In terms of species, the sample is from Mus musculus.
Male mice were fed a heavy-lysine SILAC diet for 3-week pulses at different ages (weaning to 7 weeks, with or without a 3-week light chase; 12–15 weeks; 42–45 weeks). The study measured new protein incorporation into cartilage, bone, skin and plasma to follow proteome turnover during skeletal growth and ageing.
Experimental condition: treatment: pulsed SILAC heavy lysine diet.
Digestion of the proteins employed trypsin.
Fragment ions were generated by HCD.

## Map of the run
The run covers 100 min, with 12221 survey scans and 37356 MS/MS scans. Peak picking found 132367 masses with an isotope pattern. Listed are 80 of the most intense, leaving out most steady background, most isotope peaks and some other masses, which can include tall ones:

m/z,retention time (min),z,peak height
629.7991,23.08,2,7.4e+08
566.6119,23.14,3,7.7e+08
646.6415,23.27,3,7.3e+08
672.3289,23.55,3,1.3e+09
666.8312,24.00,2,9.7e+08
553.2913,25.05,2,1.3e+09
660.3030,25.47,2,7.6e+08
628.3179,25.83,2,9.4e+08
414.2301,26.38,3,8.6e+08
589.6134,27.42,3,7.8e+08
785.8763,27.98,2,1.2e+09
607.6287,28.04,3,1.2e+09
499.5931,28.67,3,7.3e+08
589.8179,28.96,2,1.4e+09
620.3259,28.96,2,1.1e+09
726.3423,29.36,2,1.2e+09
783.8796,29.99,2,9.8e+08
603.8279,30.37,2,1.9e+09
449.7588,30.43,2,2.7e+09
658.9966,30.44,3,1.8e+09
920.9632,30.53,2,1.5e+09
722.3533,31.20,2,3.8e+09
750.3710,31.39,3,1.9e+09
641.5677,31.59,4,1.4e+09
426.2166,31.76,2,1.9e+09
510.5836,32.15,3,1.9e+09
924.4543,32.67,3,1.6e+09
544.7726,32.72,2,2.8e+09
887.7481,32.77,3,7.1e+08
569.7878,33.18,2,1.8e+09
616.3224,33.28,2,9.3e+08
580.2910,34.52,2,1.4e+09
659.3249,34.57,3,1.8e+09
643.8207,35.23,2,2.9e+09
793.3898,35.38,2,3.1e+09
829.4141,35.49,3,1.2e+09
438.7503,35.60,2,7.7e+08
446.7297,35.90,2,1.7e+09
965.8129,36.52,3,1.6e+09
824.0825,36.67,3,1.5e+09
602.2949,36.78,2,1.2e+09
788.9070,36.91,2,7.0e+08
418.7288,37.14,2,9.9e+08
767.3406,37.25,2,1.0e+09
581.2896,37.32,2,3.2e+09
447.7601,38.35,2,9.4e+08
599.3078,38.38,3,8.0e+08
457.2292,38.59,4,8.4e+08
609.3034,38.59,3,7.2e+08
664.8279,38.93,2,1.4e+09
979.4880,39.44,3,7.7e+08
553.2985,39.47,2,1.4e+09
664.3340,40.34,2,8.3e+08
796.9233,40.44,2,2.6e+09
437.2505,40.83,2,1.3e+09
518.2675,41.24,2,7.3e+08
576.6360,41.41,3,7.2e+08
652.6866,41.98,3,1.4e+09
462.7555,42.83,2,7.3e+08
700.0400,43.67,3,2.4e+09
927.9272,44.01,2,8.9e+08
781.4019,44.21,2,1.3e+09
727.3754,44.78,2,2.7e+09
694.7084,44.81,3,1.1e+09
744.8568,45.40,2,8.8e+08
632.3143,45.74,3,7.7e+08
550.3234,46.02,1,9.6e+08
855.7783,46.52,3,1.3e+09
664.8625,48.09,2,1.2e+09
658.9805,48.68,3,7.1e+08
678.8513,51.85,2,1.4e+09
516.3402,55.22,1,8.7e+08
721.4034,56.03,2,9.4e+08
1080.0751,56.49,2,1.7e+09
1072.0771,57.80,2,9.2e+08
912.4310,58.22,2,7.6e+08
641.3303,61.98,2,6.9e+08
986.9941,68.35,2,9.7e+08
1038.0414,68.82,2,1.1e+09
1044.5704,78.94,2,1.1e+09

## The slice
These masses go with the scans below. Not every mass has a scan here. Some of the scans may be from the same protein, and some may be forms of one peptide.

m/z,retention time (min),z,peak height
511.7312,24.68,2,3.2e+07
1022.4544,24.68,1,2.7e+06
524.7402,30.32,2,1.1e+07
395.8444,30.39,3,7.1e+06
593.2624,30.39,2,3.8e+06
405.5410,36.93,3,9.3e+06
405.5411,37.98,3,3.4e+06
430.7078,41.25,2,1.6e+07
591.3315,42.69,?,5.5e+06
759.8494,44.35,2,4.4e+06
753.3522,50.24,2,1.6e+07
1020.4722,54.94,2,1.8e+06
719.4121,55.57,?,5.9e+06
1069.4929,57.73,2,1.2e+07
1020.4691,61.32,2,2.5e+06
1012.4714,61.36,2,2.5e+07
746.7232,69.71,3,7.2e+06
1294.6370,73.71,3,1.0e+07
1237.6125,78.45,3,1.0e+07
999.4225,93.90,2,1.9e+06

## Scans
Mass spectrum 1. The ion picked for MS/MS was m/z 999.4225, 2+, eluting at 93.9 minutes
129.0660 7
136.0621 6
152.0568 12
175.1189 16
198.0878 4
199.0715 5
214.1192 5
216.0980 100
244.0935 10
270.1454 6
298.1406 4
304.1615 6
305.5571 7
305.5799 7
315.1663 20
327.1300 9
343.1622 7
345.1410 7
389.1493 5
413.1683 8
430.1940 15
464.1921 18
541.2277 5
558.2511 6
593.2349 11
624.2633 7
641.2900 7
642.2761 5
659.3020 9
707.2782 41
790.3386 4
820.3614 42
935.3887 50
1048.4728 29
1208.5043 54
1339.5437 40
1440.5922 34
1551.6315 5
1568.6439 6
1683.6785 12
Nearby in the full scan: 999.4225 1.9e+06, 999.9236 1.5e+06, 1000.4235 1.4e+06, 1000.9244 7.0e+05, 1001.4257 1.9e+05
Marked peaks: 175.1189: y1 +R, 304.1615: y2 +E, 464.1921: y3 +C(+57.02), 593.2349: y4 +E, 707.2782: y5 +N, 820.3614: y6 +I, 935.3887: y7 +D, 1048.4728: y8 +L, 1208.5043: y9 +C(+57.02), 1339.5437: y10 +M, 1440.5922: y11 +T, 1568.6439: y12 +Q, 1683.6785: y13 +D, 216.0980: b2 +TN, 315.1663: b3 +V, 430.1940: b4 +D, 558.2511: b5 +Q, 659.3020: b6 +T, 790.3386: b7 +M, 1551.6315: y12-NH3, 198.0878: b2-H2O, 199.0715: b2-NH3, 298.1406: b3-NH3, 413.1683: b4-NH3, 541.2277: b5-NH3, 641.2900: b6-H2O, 642.2761: b6-NH3, 214.1192: internal NV, 244.0935: internal DQ, 327.1300: internal DQT-H2O, 343.1622: internal VDQ, 345.1410: internal DQT, 389.1493: internal C(+57.02)LD
Possible sequences:
1) TNVDQTMC(+57.02)LDINEC(+57.02)ER (0.99)
Source protein: Fibrillin-1 (Fbn1, Q61554)

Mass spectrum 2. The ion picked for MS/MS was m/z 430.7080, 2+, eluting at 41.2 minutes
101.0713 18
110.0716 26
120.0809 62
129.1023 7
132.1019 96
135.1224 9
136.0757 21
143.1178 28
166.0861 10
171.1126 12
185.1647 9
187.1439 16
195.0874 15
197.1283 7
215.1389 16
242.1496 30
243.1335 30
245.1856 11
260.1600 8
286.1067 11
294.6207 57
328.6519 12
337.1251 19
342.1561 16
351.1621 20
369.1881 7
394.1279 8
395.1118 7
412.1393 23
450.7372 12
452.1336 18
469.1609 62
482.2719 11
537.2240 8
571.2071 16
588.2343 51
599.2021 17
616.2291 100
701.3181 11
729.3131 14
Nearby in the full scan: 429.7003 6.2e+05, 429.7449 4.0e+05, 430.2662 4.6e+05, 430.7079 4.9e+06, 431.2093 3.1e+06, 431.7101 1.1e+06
Marked peaks: 132.1019: y1 +L, 245.1856: y2 +I, 412.1393: b3 +C(+57.02)NH, 469.1609: b4 +G, 616.2291: b5 +F, 729.3131: b6 +I, 394.1279: b3-H2O, 395.1118: b3-NH3, 452.1336: b4-NH3, 599.2021: b5-NH3, 588.2343: a5, 701.3181: a6, 195.0874: internal HG, 342.1561: internal HGF, 110.0716: imm(H), 120.0809: imm(F)
Possible sequences:
1) C(+57.02)NHGFIL (0.95)
Source protein: Fibrillin-1 (Fbn1, Q61554)

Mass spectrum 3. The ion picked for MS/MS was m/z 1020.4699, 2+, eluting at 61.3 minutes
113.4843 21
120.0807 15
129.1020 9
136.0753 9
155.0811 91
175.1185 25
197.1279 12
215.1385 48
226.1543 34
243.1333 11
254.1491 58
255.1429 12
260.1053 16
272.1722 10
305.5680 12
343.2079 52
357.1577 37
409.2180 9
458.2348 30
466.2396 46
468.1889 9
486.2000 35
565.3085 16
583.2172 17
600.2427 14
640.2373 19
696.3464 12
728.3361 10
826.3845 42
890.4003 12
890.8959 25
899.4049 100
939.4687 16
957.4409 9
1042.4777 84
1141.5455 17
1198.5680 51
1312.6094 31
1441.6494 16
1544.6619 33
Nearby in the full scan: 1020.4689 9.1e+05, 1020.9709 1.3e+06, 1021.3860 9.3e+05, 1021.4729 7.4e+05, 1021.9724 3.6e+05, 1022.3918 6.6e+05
Marked peaks: 175.1185: y1 +R, 409.2180: y3 +SF, 466.2396: y4 +G, 565.3085: y5 +V, 826.3845: y7 +NM(+15.99), 939.4687: y8 +I, 1042.4777: y9 +C, 1141.5455: y10 +V, 1198.5680: y11 +G, 1312.6094: y12 +N, 1441.6494: y13 +E, 1544.6619: y14 +C, 243.1333: b2 +EI, 890.4003: y17-H2O++, 890.8959: y17-NH3++, 215.1385: a2, 155.0811: internal PG, 254.1491: internal PGV, 260.1053: internal GVC, 357.1577: internal PGVC, 486.2000: internal PGVCE, 600.2427: internal PGVCEN, 120.0807: imm(F)
Possible sequences:
1) EIPGVCENGVCINM(+15.99)VGSFR (0.99)
Source protein: Fibrillin-1 (Fbn1, Q61554)

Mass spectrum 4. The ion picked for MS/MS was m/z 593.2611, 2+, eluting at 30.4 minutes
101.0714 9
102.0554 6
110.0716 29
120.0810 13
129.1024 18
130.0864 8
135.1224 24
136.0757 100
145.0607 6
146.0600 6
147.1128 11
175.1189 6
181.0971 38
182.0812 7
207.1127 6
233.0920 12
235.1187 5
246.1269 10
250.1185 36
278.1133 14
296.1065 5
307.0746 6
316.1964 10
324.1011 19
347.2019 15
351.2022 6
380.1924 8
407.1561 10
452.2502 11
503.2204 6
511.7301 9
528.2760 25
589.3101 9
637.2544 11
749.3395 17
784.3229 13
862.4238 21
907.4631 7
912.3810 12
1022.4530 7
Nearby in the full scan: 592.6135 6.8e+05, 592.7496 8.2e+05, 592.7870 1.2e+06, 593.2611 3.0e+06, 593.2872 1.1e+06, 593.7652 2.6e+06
Marked peaks: 147.1128: y1 +K, 351.2022: y3 +GF, 452.2502: y4 +T, 589.3101: y5 +H, 749.3395: y6 +C(+57.02), 862.4238: y7 +L, 1022.4530: y8 +C(+57.02), 511.7301: y8++, 324.1011: b2 +YC(+57.02), 129.1024: y1-H2O, 130.0864: y1-NH3, 503.2204: y8-NH3++, 296.1065: a2, 110.0716: imm(H), 120.0810: imm(F), 136.0757: imm(Y)
Possible sequences:
1) YC(+57.02)LC(+57.02)HTGFK (0.99)
Source protein: Fibrillin-1 (Fbn1, Q61554)

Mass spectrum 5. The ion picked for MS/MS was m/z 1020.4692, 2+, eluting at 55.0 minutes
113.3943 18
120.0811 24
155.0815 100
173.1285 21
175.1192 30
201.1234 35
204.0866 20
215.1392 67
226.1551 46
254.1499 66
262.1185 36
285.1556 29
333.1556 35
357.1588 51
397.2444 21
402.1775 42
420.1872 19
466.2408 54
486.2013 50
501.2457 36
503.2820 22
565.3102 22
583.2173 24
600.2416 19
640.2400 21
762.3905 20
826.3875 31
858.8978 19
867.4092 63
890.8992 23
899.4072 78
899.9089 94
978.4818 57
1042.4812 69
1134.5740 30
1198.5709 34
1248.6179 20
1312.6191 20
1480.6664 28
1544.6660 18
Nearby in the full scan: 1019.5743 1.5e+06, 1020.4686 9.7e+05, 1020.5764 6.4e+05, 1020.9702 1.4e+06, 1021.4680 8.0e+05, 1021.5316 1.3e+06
The same precursor as scan 3, but 6 min earlier. Recurring here: that scan's y1, y4, y5, y7, y9, y11, y12 and y14.
Marked peaks: 175.1192: y1 +R, 466.2408: y4 +GSF, 565.3102: y5 +V, 826.3875: y7 +NM(+15.99), 1042.4812: y9 +CI, 1198.5709: y11 +GV, 1312.6191: y12 +N, 1544.6660: y14 +CE, 762.3905: y7-CH4SO, 978.4818: y9-CH4SO, 1134.5740: y11-CH4SO, 1248.6179: y12-CH4SO, 1480.6664: y14-CH4SO, 890.8992: y17-NH3++, 215.1392: a2, 254.1499: internal PGV, 357.1588: internal PGVC, 486.2013: internal PGVCE, 600.2416: internal PGVCEN, 120.0811: imm(F)
Possible sequences:
1) EIPGVCENGVCINM(+15.99)VGSFR (0.99)
Source protein: Fibrillin-1 (Fbn1, Q61554)

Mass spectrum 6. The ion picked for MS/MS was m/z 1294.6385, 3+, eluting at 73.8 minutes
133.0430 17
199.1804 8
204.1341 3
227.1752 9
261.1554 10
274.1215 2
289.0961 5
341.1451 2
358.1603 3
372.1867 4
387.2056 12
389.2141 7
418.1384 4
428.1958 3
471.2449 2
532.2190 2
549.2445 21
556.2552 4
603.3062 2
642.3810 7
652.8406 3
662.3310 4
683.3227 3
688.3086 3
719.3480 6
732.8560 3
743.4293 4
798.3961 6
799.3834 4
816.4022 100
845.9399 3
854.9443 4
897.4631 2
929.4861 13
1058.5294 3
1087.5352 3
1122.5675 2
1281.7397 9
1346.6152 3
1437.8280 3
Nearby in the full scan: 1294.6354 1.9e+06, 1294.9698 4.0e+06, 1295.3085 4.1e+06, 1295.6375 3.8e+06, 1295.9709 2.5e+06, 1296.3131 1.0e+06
Marked peaks: 204.1341: y2 +GK, 261.1554: y3 +G, 389.2141: y4 +Q, 549.2445: y5 +C(+57.02), 662.3310: y6 +L, 719.3480: y7 +G, 816.4022: y8 +P, 929.4861: y9 +L, 1058.5294: y10 +E, 1346.6152: y12 +C(+57.02)Q, 227.1752: b2 +IL, 387.2056: b3 +C(+57.02), 1087.5352: b10, 854.9443: b16++, 372.1867: y4-NH3, 532.2190: y5-NH3, 799.3834: y8-NH3, 845.9399: b16-H2O++, 199.1804: a2, 274.1215: internal LC(+57.02), 289.0961: internal C(+57.02)Q, 341.1451: internal PGGE, 358.1603: internal LED, 418.1384: internal EC(+57.02)Q, 428.1958: internal LC(+57.02)PG, 471.2449: internal ILED, 556.2552: internal PGLC(+57.02)Q, 133.0430: imm(C(cam))
Possible sequences:
1) ILC(+57.02)PGGEGFRPNPITVILEDIDEC(+57.02)QELPGLC(+57.02)QGGK (0.90)
Source protein: Fibrillin-1 (Fbn1, Q61554)

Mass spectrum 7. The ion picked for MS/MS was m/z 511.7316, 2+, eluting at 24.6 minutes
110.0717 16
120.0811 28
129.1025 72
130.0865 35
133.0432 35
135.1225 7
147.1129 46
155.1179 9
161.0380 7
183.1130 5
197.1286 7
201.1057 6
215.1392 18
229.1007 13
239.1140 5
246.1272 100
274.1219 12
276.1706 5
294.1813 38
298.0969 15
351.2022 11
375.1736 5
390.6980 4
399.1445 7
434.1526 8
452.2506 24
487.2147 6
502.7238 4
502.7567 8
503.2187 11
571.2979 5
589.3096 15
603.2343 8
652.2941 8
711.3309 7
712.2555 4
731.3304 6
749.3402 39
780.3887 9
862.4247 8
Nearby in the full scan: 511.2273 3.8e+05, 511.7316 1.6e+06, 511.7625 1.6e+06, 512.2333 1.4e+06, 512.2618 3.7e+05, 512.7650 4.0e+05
Against scan 4, the neutral mass is about 163.06 Da lighter. Shared peaks include scan 4's y1, y3, y4, y5, y6 and y7.
Marked peaks: 147.1129: y1 +K, 294.1813: y2 +F, 351.2022: y3 +G, 452.2506: y4 +T, 589.3096: y5 +H, 749.3402: y6 +C(+57.02), 375.1736: y6++, 862.4247: y7 +L, 274.1219: b2 +C(+57.02)L, 434.1526: b3 +C(+57.02), 129.1025: y1-H2O, 130.0865: y1-NH3, 276.1706: y2-H2O, 571.2979: y5-H2O, 731.3304: y6-H2O, 133.0432: a1, 246.1272: a2, 502.7238: prec-H2O++, 503.2187: prec-NH3++, 239.1140: internal HT, 298.0969: internal C(+57.02)H, 399.1445: internal C(+57.02)HT, 110.0717: imm(H), 120.0811: imm(F)
Possible sequences:
1) C(+57.02)LC(+57.02)HTGFK (0.99)
Source protein: Fibrillin-1 (Fbn1, Q61554)

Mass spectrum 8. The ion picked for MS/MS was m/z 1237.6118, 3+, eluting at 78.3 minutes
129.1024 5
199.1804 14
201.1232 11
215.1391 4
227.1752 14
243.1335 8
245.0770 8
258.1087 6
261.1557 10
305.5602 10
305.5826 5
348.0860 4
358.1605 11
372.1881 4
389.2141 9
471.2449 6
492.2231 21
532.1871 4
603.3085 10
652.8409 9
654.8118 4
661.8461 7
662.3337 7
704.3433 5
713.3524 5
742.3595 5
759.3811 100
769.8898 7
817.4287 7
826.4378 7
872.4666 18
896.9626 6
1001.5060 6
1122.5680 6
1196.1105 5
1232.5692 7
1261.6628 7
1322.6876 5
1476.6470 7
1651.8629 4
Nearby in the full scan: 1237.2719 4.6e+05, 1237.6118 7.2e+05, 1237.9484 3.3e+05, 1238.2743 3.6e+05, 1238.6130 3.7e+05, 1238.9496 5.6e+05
Against scan 6, the neutral mass is about 171.08 Da lighter. The peaks in common include scan 6's b2, y3 and y4.
Marked peaks: 261.1557: y3 +GGK, 389.2141: y4 +Q, 492.2231: y5 +C, 662.3337: y7 +GL, 759.3811: y8 +P, 872.4666: y9 +L, 1001.5060: y10 +E, 1232.5692: y12 +CQ, 1476.6470: y14 +DE, 227.1752: b2 +IL, 1651.8629: b16, 826.4378: b16++, 129.1024: y1-H2O, 372.1881: y4-NH3, 742.3595: y8-NH3, 817.4287: b16-H2O++, 199.1804: a2, 201.1232: internal TV, 215.1391: internal IT, 243.1335: internal LE, 245.0770: internal ED, 258.1087: internal QE, 348.0860: internal DEC, 358.1605: internal LED, 471.2449: internal ILED
Possible sequences:
1) ILCPGGEGFRPNPITVILEDIDECQELPGLCQGGK (0.90)
Source protein: Fibrillin-1 (Fbn1, Q61554)

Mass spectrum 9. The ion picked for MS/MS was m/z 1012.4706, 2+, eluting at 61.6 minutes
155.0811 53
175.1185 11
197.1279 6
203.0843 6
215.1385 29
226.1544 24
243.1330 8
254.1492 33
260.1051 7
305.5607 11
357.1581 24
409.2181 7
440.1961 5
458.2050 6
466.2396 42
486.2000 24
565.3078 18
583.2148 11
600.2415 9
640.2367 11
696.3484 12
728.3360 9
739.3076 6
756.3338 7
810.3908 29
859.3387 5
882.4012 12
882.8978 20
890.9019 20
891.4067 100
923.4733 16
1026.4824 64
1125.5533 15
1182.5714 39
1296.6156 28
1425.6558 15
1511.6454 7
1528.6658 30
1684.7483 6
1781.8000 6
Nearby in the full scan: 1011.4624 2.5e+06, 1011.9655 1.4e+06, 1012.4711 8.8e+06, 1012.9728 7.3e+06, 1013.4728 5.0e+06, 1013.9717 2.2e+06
Compared with scan 5, this peptide measures about 16.00 Da lighter. The peaks in common include that scan's y1, y4 and y5. Shifted by that mass: scan 5's y7 to 810.3908, y9 to 1026.4824, y11 to 1182.5714, y12 to 1296.6156, y14 to 1528.6658.
Marked peaks: 175.1185: y1 +R, 409.2181: y3 +SF, 466.2396: y4 +G, 565.3078: y5 +V, 696.3484: y6 +M, 810.3908: y7 +N, 923.4733: y8 +I, 1026.4824: y9 +C, 1125.5533: y10 +V, 1182.5714: y11 +G, 1296.6156: y12 +N, 1425.6558: y13 +E, 1528.6658: y14 +C, 1684.7483: y16 +GV, 1781.8000: y17 +P, 891.4067: y17++, 243.1330: b2 +EI, 1511.6454: y14-NH3, 882.4012: y17-H2O++, 882.8978: y17-NH3++, 215.1385: a2, 155.0811: internal PG, 203.0843: internal VC, 254.1492: internal PGV, 260.1051: internal GVC, 357.1581: internal PGVC, 486.2000: internal PGVCE, 600.2415: internal PGVCEN
Possible sequences:
1) EIPGVCENGVCINMVGSFR (0.99)
Source protein: Fibrillin-1 (Fbn1, Q61554)

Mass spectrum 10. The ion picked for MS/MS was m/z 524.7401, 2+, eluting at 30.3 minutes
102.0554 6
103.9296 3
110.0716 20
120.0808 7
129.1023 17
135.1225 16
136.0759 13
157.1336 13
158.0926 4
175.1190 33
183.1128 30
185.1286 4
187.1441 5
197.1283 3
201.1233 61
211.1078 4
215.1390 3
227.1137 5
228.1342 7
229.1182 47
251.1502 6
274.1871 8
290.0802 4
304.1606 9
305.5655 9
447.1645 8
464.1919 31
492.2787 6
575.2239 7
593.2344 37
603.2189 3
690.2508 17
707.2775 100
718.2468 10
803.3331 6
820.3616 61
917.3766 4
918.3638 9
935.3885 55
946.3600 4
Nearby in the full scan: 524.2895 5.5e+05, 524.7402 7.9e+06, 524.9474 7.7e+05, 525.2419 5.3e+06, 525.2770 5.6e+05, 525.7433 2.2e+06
Compared with scan 1, the neutral mass is about 949.36 Da lighter. The peaks in common include that scan's y1, y2, y3, y4, y5, y6 and y7.
Marked peaks: 175.1190: y1 +R, 304.1606: y2 +E, 464.1919: y3 +C(+57.02), 593.2344: y4 +E, 707.2775: y5 +N, 820.3616: y6 +I, 935.3885: y7 +D, 229.1182: b2 +LD, 158.0926: y1-NH3, 447.1645: y3-NH3, 575.2239: y4-H2O, 690.2508: y5-NH3, 803.3331: y6-NH3, 917.3766: y7-H2O, 918.3638: y7-NH3, 211.1078: b2-H2O, 201.1233: a2, 228.1342: internal IN, 290.0802: internal EC(+57.02), 102.0554: imm(E)
Possible sequences:
1) LDINEC(+57.02)ER (0.99)
Source protein: Fibrillin-1 (Fbn1, Q61554)

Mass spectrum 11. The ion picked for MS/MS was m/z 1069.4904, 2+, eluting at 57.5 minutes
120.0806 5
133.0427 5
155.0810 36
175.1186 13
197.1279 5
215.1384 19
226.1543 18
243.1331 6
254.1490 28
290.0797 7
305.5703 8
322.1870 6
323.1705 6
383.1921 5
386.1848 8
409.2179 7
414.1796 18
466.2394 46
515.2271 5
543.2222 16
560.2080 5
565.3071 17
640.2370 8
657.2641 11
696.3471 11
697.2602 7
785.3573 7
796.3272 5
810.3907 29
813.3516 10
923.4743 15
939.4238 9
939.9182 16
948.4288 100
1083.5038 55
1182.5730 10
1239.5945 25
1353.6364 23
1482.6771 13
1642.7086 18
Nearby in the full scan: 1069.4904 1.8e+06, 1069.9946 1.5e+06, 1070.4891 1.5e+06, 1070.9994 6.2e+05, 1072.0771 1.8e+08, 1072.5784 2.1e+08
Compared with scan 9, the neutral mass is about 114.04 Da heavier. Recurring here: scan 9's b2, y1, y3, y4, y5, y6, y7 and y8. Moved by the same mass, divided by the ion's charge: scan 9's y10 to 1239.5945 (y11 here), y14 to 1642.7086, y17++ to 948.4288.
Marked peaks: 175.1186: y1 +R, 322.1870: y2 +F, 409.2179: y3 +S, 466.2394: y4 +G, 565.3071: y5 +V, 696.3471: y6 +M, 810.3907: y7 +N, 923.4743: y8 +I, 1083.5038: y9 +C(+57.02), 1182.5730: y10 +V, 1239.5945: y11 +G, 1353.6364: y12 +N, 1482.6771: y13 +E, 1642.7086: y14 +C(+57.02), 948.4288: y17++ +PGV, 243.1331: b2 +EI, 813.3516: y14-NH3++, 939.4238: y17-H2O++, 939.9182: y17-NH3++, 215.1384: a2, 155.0810: internal PG, 254.1490: internal PGV, 290.0797: internal C(+57.02)E, 414.1796: internal PGVC(+57.02), 543.2222: internal PGVC(+57.02)E, 657.2641: internal PGVC(+57.02)EN, 120.0806: imm(F), 133.0427: imm(C(cam))
Possible sequences:
1) EIPGVC(+57.02)ENGVC(+57.02)INMVGSFR (0.99)
Source protein: Fibrillin-1 (Fbn1, Q61554)

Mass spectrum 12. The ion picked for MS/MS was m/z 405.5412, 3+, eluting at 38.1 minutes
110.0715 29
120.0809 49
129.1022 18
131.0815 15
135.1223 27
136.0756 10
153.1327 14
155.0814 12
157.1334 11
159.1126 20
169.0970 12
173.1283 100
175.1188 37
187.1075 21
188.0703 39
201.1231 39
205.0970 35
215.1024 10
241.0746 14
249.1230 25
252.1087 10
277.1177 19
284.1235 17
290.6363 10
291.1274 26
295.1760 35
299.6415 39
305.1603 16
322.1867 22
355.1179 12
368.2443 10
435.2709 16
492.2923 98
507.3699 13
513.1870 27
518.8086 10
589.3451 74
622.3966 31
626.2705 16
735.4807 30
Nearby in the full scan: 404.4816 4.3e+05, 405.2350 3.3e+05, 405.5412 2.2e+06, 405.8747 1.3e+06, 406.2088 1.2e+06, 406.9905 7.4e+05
Marked peaks: 175.1188: y1 +R, 322.1867: y2 +F, 435.2709: y3 +L, 492.2923: y4 +G, 589.3451: y5 +P, 295.1760: y5++, 513.1870: b4, 626.2705: b5 +L, 305.1603: y2-NH3, 110.0715: imm(H), 120.0809: imm(F)
Possible sequences:
1) TC(+57.02)HNLPGLFR (0.99)
Source protein: Fibrillin-1 (Fbn1, Q61554)

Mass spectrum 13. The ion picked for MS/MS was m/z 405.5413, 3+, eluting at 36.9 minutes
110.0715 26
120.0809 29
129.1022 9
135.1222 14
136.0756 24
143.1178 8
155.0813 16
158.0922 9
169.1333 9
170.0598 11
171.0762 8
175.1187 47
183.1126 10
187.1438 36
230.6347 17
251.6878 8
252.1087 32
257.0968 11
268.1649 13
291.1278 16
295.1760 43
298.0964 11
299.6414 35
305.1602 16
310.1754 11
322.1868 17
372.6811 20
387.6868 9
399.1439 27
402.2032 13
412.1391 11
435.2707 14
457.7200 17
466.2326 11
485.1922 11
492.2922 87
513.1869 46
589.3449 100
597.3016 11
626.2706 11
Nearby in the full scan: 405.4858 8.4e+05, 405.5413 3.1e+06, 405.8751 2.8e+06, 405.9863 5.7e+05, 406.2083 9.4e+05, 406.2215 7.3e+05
The same precursor as scan 12. Shared peaks include that scan's b4, b5, y1, y2, y3, y4, y5 and y5++.
Marked peaks: 175.1187: y1 +R, 322.1868: y2 +F, 435.2707: y3 +L, 492.2922: y4 +G, 589.3449: y5 +P, 295.1760: y5++, 399.1439: b3 +TC(+57.02)H, 513.1869: b4 +N, 257.0968: b4++, 626.2706: b5 +L, 158.0922: y1-NH3, 305.1602: y2-NH3, 485.1922: a4, 155.0813: internal PG, 252.1087: internal HN, 268.1649: internal LPG, 298.0964: internal C(+57.02)H, 412.1391: internal C(+57.02)HN, 110.0715: imm(H), 120.0809: imm(F)
Possible sequences:
1) TC(+57.02)HNLPGLFR (0.99)
Source protein: Fibrillin-1 (Fbn1, Q61554)

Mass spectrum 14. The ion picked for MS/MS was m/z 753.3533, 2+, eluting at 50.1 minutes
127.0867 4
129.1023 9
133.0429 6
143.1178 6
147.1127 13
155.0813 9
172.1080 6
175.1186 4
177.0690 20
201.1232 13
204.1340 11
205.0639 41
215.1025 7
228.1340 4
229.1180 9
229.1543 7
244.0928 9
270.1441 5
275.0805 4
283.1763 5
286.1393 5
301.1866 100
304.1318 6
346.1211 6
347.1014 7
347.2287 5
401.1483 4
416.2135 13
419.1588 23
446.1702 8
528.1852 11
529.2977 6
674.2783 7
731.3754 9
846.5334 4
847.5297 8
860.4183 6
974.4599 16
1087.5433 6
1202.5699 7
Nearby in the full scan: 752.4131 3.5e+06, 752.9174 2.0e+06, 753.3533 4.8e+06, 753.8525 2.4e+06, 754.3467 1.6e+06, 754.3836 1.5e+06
Marked peaks: 147.1127: y1 +K, 204.1340: y2 +G, 301.1866: y3 +P, 416.2135: y4 +D, 529.2977: y5 +L, 731.3754: y7 +CV, 860.4183: y8 +E, 974.4599: y9 +N, 1087.5433: y10 +I, 1202.5699: y11 +D, 205.0639: b2 +TC, 304.1318: b3 +V, 419.1588: b4 +D, 129.1023: y1-H2O, 283.1763: y3-H2O, 401.1483: b4-H2O, 177.0690: a2, 127.0867: internal PG-CO, 155.0813: internal PG, 201.1232: internal DI-CO, 215.1025: internal VD, 228.1340: internal IN, 229.1180: internal DI, 244.0928: internal NE, 347.1014: internal NEC, 446.1702: internal NECV
Possible sequences:
1) TCVDINECVLDPGK (0.99)
Source protein: Fibrillin-1 (Fbn1, Q61554)

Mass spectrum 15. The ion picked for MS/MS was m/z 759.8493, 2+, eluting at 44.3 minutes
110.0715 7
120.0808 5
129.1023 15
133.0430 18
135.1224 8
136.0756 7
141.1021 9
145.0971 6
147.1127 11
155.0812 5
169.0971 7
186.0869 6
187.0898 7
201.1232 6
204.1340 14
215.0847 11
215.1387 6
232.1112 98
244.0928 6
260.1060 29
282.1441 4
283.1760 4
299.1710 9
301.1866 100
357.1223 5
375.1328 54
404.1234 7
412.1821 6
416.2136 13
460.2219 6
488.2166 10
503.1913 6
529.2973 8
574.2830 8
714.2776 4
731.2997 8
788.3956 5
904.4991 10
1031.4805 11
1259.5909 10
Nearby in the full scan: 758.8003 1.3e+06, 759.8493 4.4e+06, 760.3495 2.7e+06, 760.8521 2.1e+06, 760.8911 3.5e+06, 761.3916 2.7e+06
Relative to scan 14, the neutral mass is about 12.99 Da heavier. The peaks in common include scan 14's y1, y2, y3, y4 and y5.
Marked peaks: 147.1127: y1 +K, 204.1340: y2 +G, 301.1866: y3 +P, 416.2136: y4 +D, 529.2973: y5 +L, 788.3956: y7 +C(+57.02)V, 1031.4805: y9 +NE, 1259.5909: y11 +DI, 260.1060: b2 +C(+57.02)V, 375.1328: b3 +D, 488.2166: b4 +I, 731.2997: b6 +NE, 129.1023: y1-H2O, 283.1760: y3-H2O, 357.1223: b3-H2O, 714.2776: b6-NH3, 133.0430: a1, 232.1112: a2, 460.2219: a4, 155.0812: internal PG, 244.0928: internal NE, 404.1234: internal NEC(+57.02), 503.1913: internal NEC(+57.02)V
Possible sequences:
1) C(+57.02)VDINEC(+57.02)VLDPGK (0.99)
Source protein: Fibrillin-1 (Fbn1, Q61554)

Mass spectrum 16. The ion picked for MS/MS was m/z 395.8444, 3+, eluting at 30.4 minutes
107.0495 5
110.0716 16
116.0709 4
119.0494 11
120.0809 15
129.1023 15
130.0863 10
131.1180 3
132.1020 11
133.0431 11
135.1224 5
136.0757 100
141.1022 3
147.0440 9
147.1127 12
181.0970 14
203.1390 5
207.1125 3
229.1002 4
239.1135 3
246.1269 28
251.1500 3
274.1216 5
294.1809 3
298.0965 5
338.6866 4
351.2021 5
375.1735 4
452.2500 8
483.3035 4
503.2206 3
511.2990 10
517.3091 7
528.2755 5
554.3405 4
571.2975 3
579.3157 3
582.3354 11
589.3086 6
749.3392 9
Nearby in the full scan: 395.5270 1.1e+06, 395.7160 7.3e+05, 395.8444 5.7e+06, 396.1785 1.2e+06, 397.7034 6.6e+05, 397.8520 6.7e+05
The same neutral mass as scan 4, in a different charge state and at about the same time. The peaks in common include that scan's y1, y3, y4, y5 and y6.
Marked peaks: 147.1127: y1 +K, 294.1809: y2 +F, 351.2021: y3 +G, 452.2500: y4 +T, 589.3086: y5 +H, 749.3392: y6 +C(+57.02), 375.1735: y6++, 129.1023: y1-H2O, 130.0863: y1-NH3, 571.2975: y5-H2O, 503.2206: y8-NH3++, 239.1135: internal HT, 246.1269: internal C(+57.02)L-CO, 274.1216: internal C(+57.02)L, 298.0965: internal C(+57.02)H, 110.0716: imm(H), 120.0809: imm(F), 133.0431: imm(C(cam)), 136.0757: imm(Y)
Possible sequences:
1) YC(+57.02)LC(+57.02)HTGFK (0.99)
Source protein: Fibrillin-1 (Fbn1, Q61554)

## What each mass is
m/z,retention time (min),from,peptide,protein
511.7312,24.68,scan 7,C(+57.02)LC(+57.02)HTGFK,Fbn1
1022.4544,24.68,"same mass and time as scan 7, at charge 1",C(+57.02)LC(+57.02)HTGFK,Fbn1
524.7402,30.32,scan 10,LDINEC(+57.02)ER,Fbn1
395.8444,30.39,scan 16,YC(+57.02)LC(+57.02)HTGFK,Fbn1
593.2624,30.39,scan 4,YC(+57.02)LC(+57.02)HTGFK,Fbn1
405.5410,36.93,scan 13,TC(+57.02)HNLPGLFR,Fbn1
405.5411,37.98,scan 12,TC(+57.02)HNLPGLFR,Fbn1
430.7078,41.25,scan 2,C(+57.02)NHGFIL,Fbn1
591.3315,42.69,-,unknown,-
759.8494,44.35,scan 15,C(+57.02)VDINEC(+57.02)VLDPGK,Fbn1
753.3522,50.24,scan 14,TCVDINECVLDPGK,Fbn1
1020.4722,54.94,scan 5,EIPGVCENGVCINM(+15.99)VGSFR,Fbn1
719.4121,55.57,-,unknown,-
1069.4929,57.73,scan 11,EIPGVC(+57.02)ENGVC(+57.02)INMVGSFR,Fbn1
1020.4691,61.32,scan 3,EIPGVCENGVCINM(+15.99)VGSFR,Fbn1
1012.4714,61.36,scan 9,EIPGVCENGVCINMVGSFR,Fbn1
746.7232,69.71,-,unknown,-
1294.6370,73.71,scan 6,ILC(+57.02)PGGEGFRPNPITVILEDIDEC(+57.02)QELPGLC(+57.02)QGGK,Fbn1
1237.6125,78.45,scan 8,ILCPGGEGFRPNPITVILEDIDECQELPGLCQGGK,Fbn1
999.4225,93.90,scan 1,TNVDQTMC(+57.02)LDINEC(+57.02)ER,Fbn1

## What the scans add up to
- Scans 1, 2, 3, 4, 5, 6, 7, 8, 9, 10, 11, 12, 13, 14, 15 and 16: 10 peptides of Fibrillin-1 (Fbn1, Q61554). These scans cover residues 1462-1471, 1589-1623, 1774-1792, 1875-1899, 1918-1924 and 1972-1985 of its 2873 residues.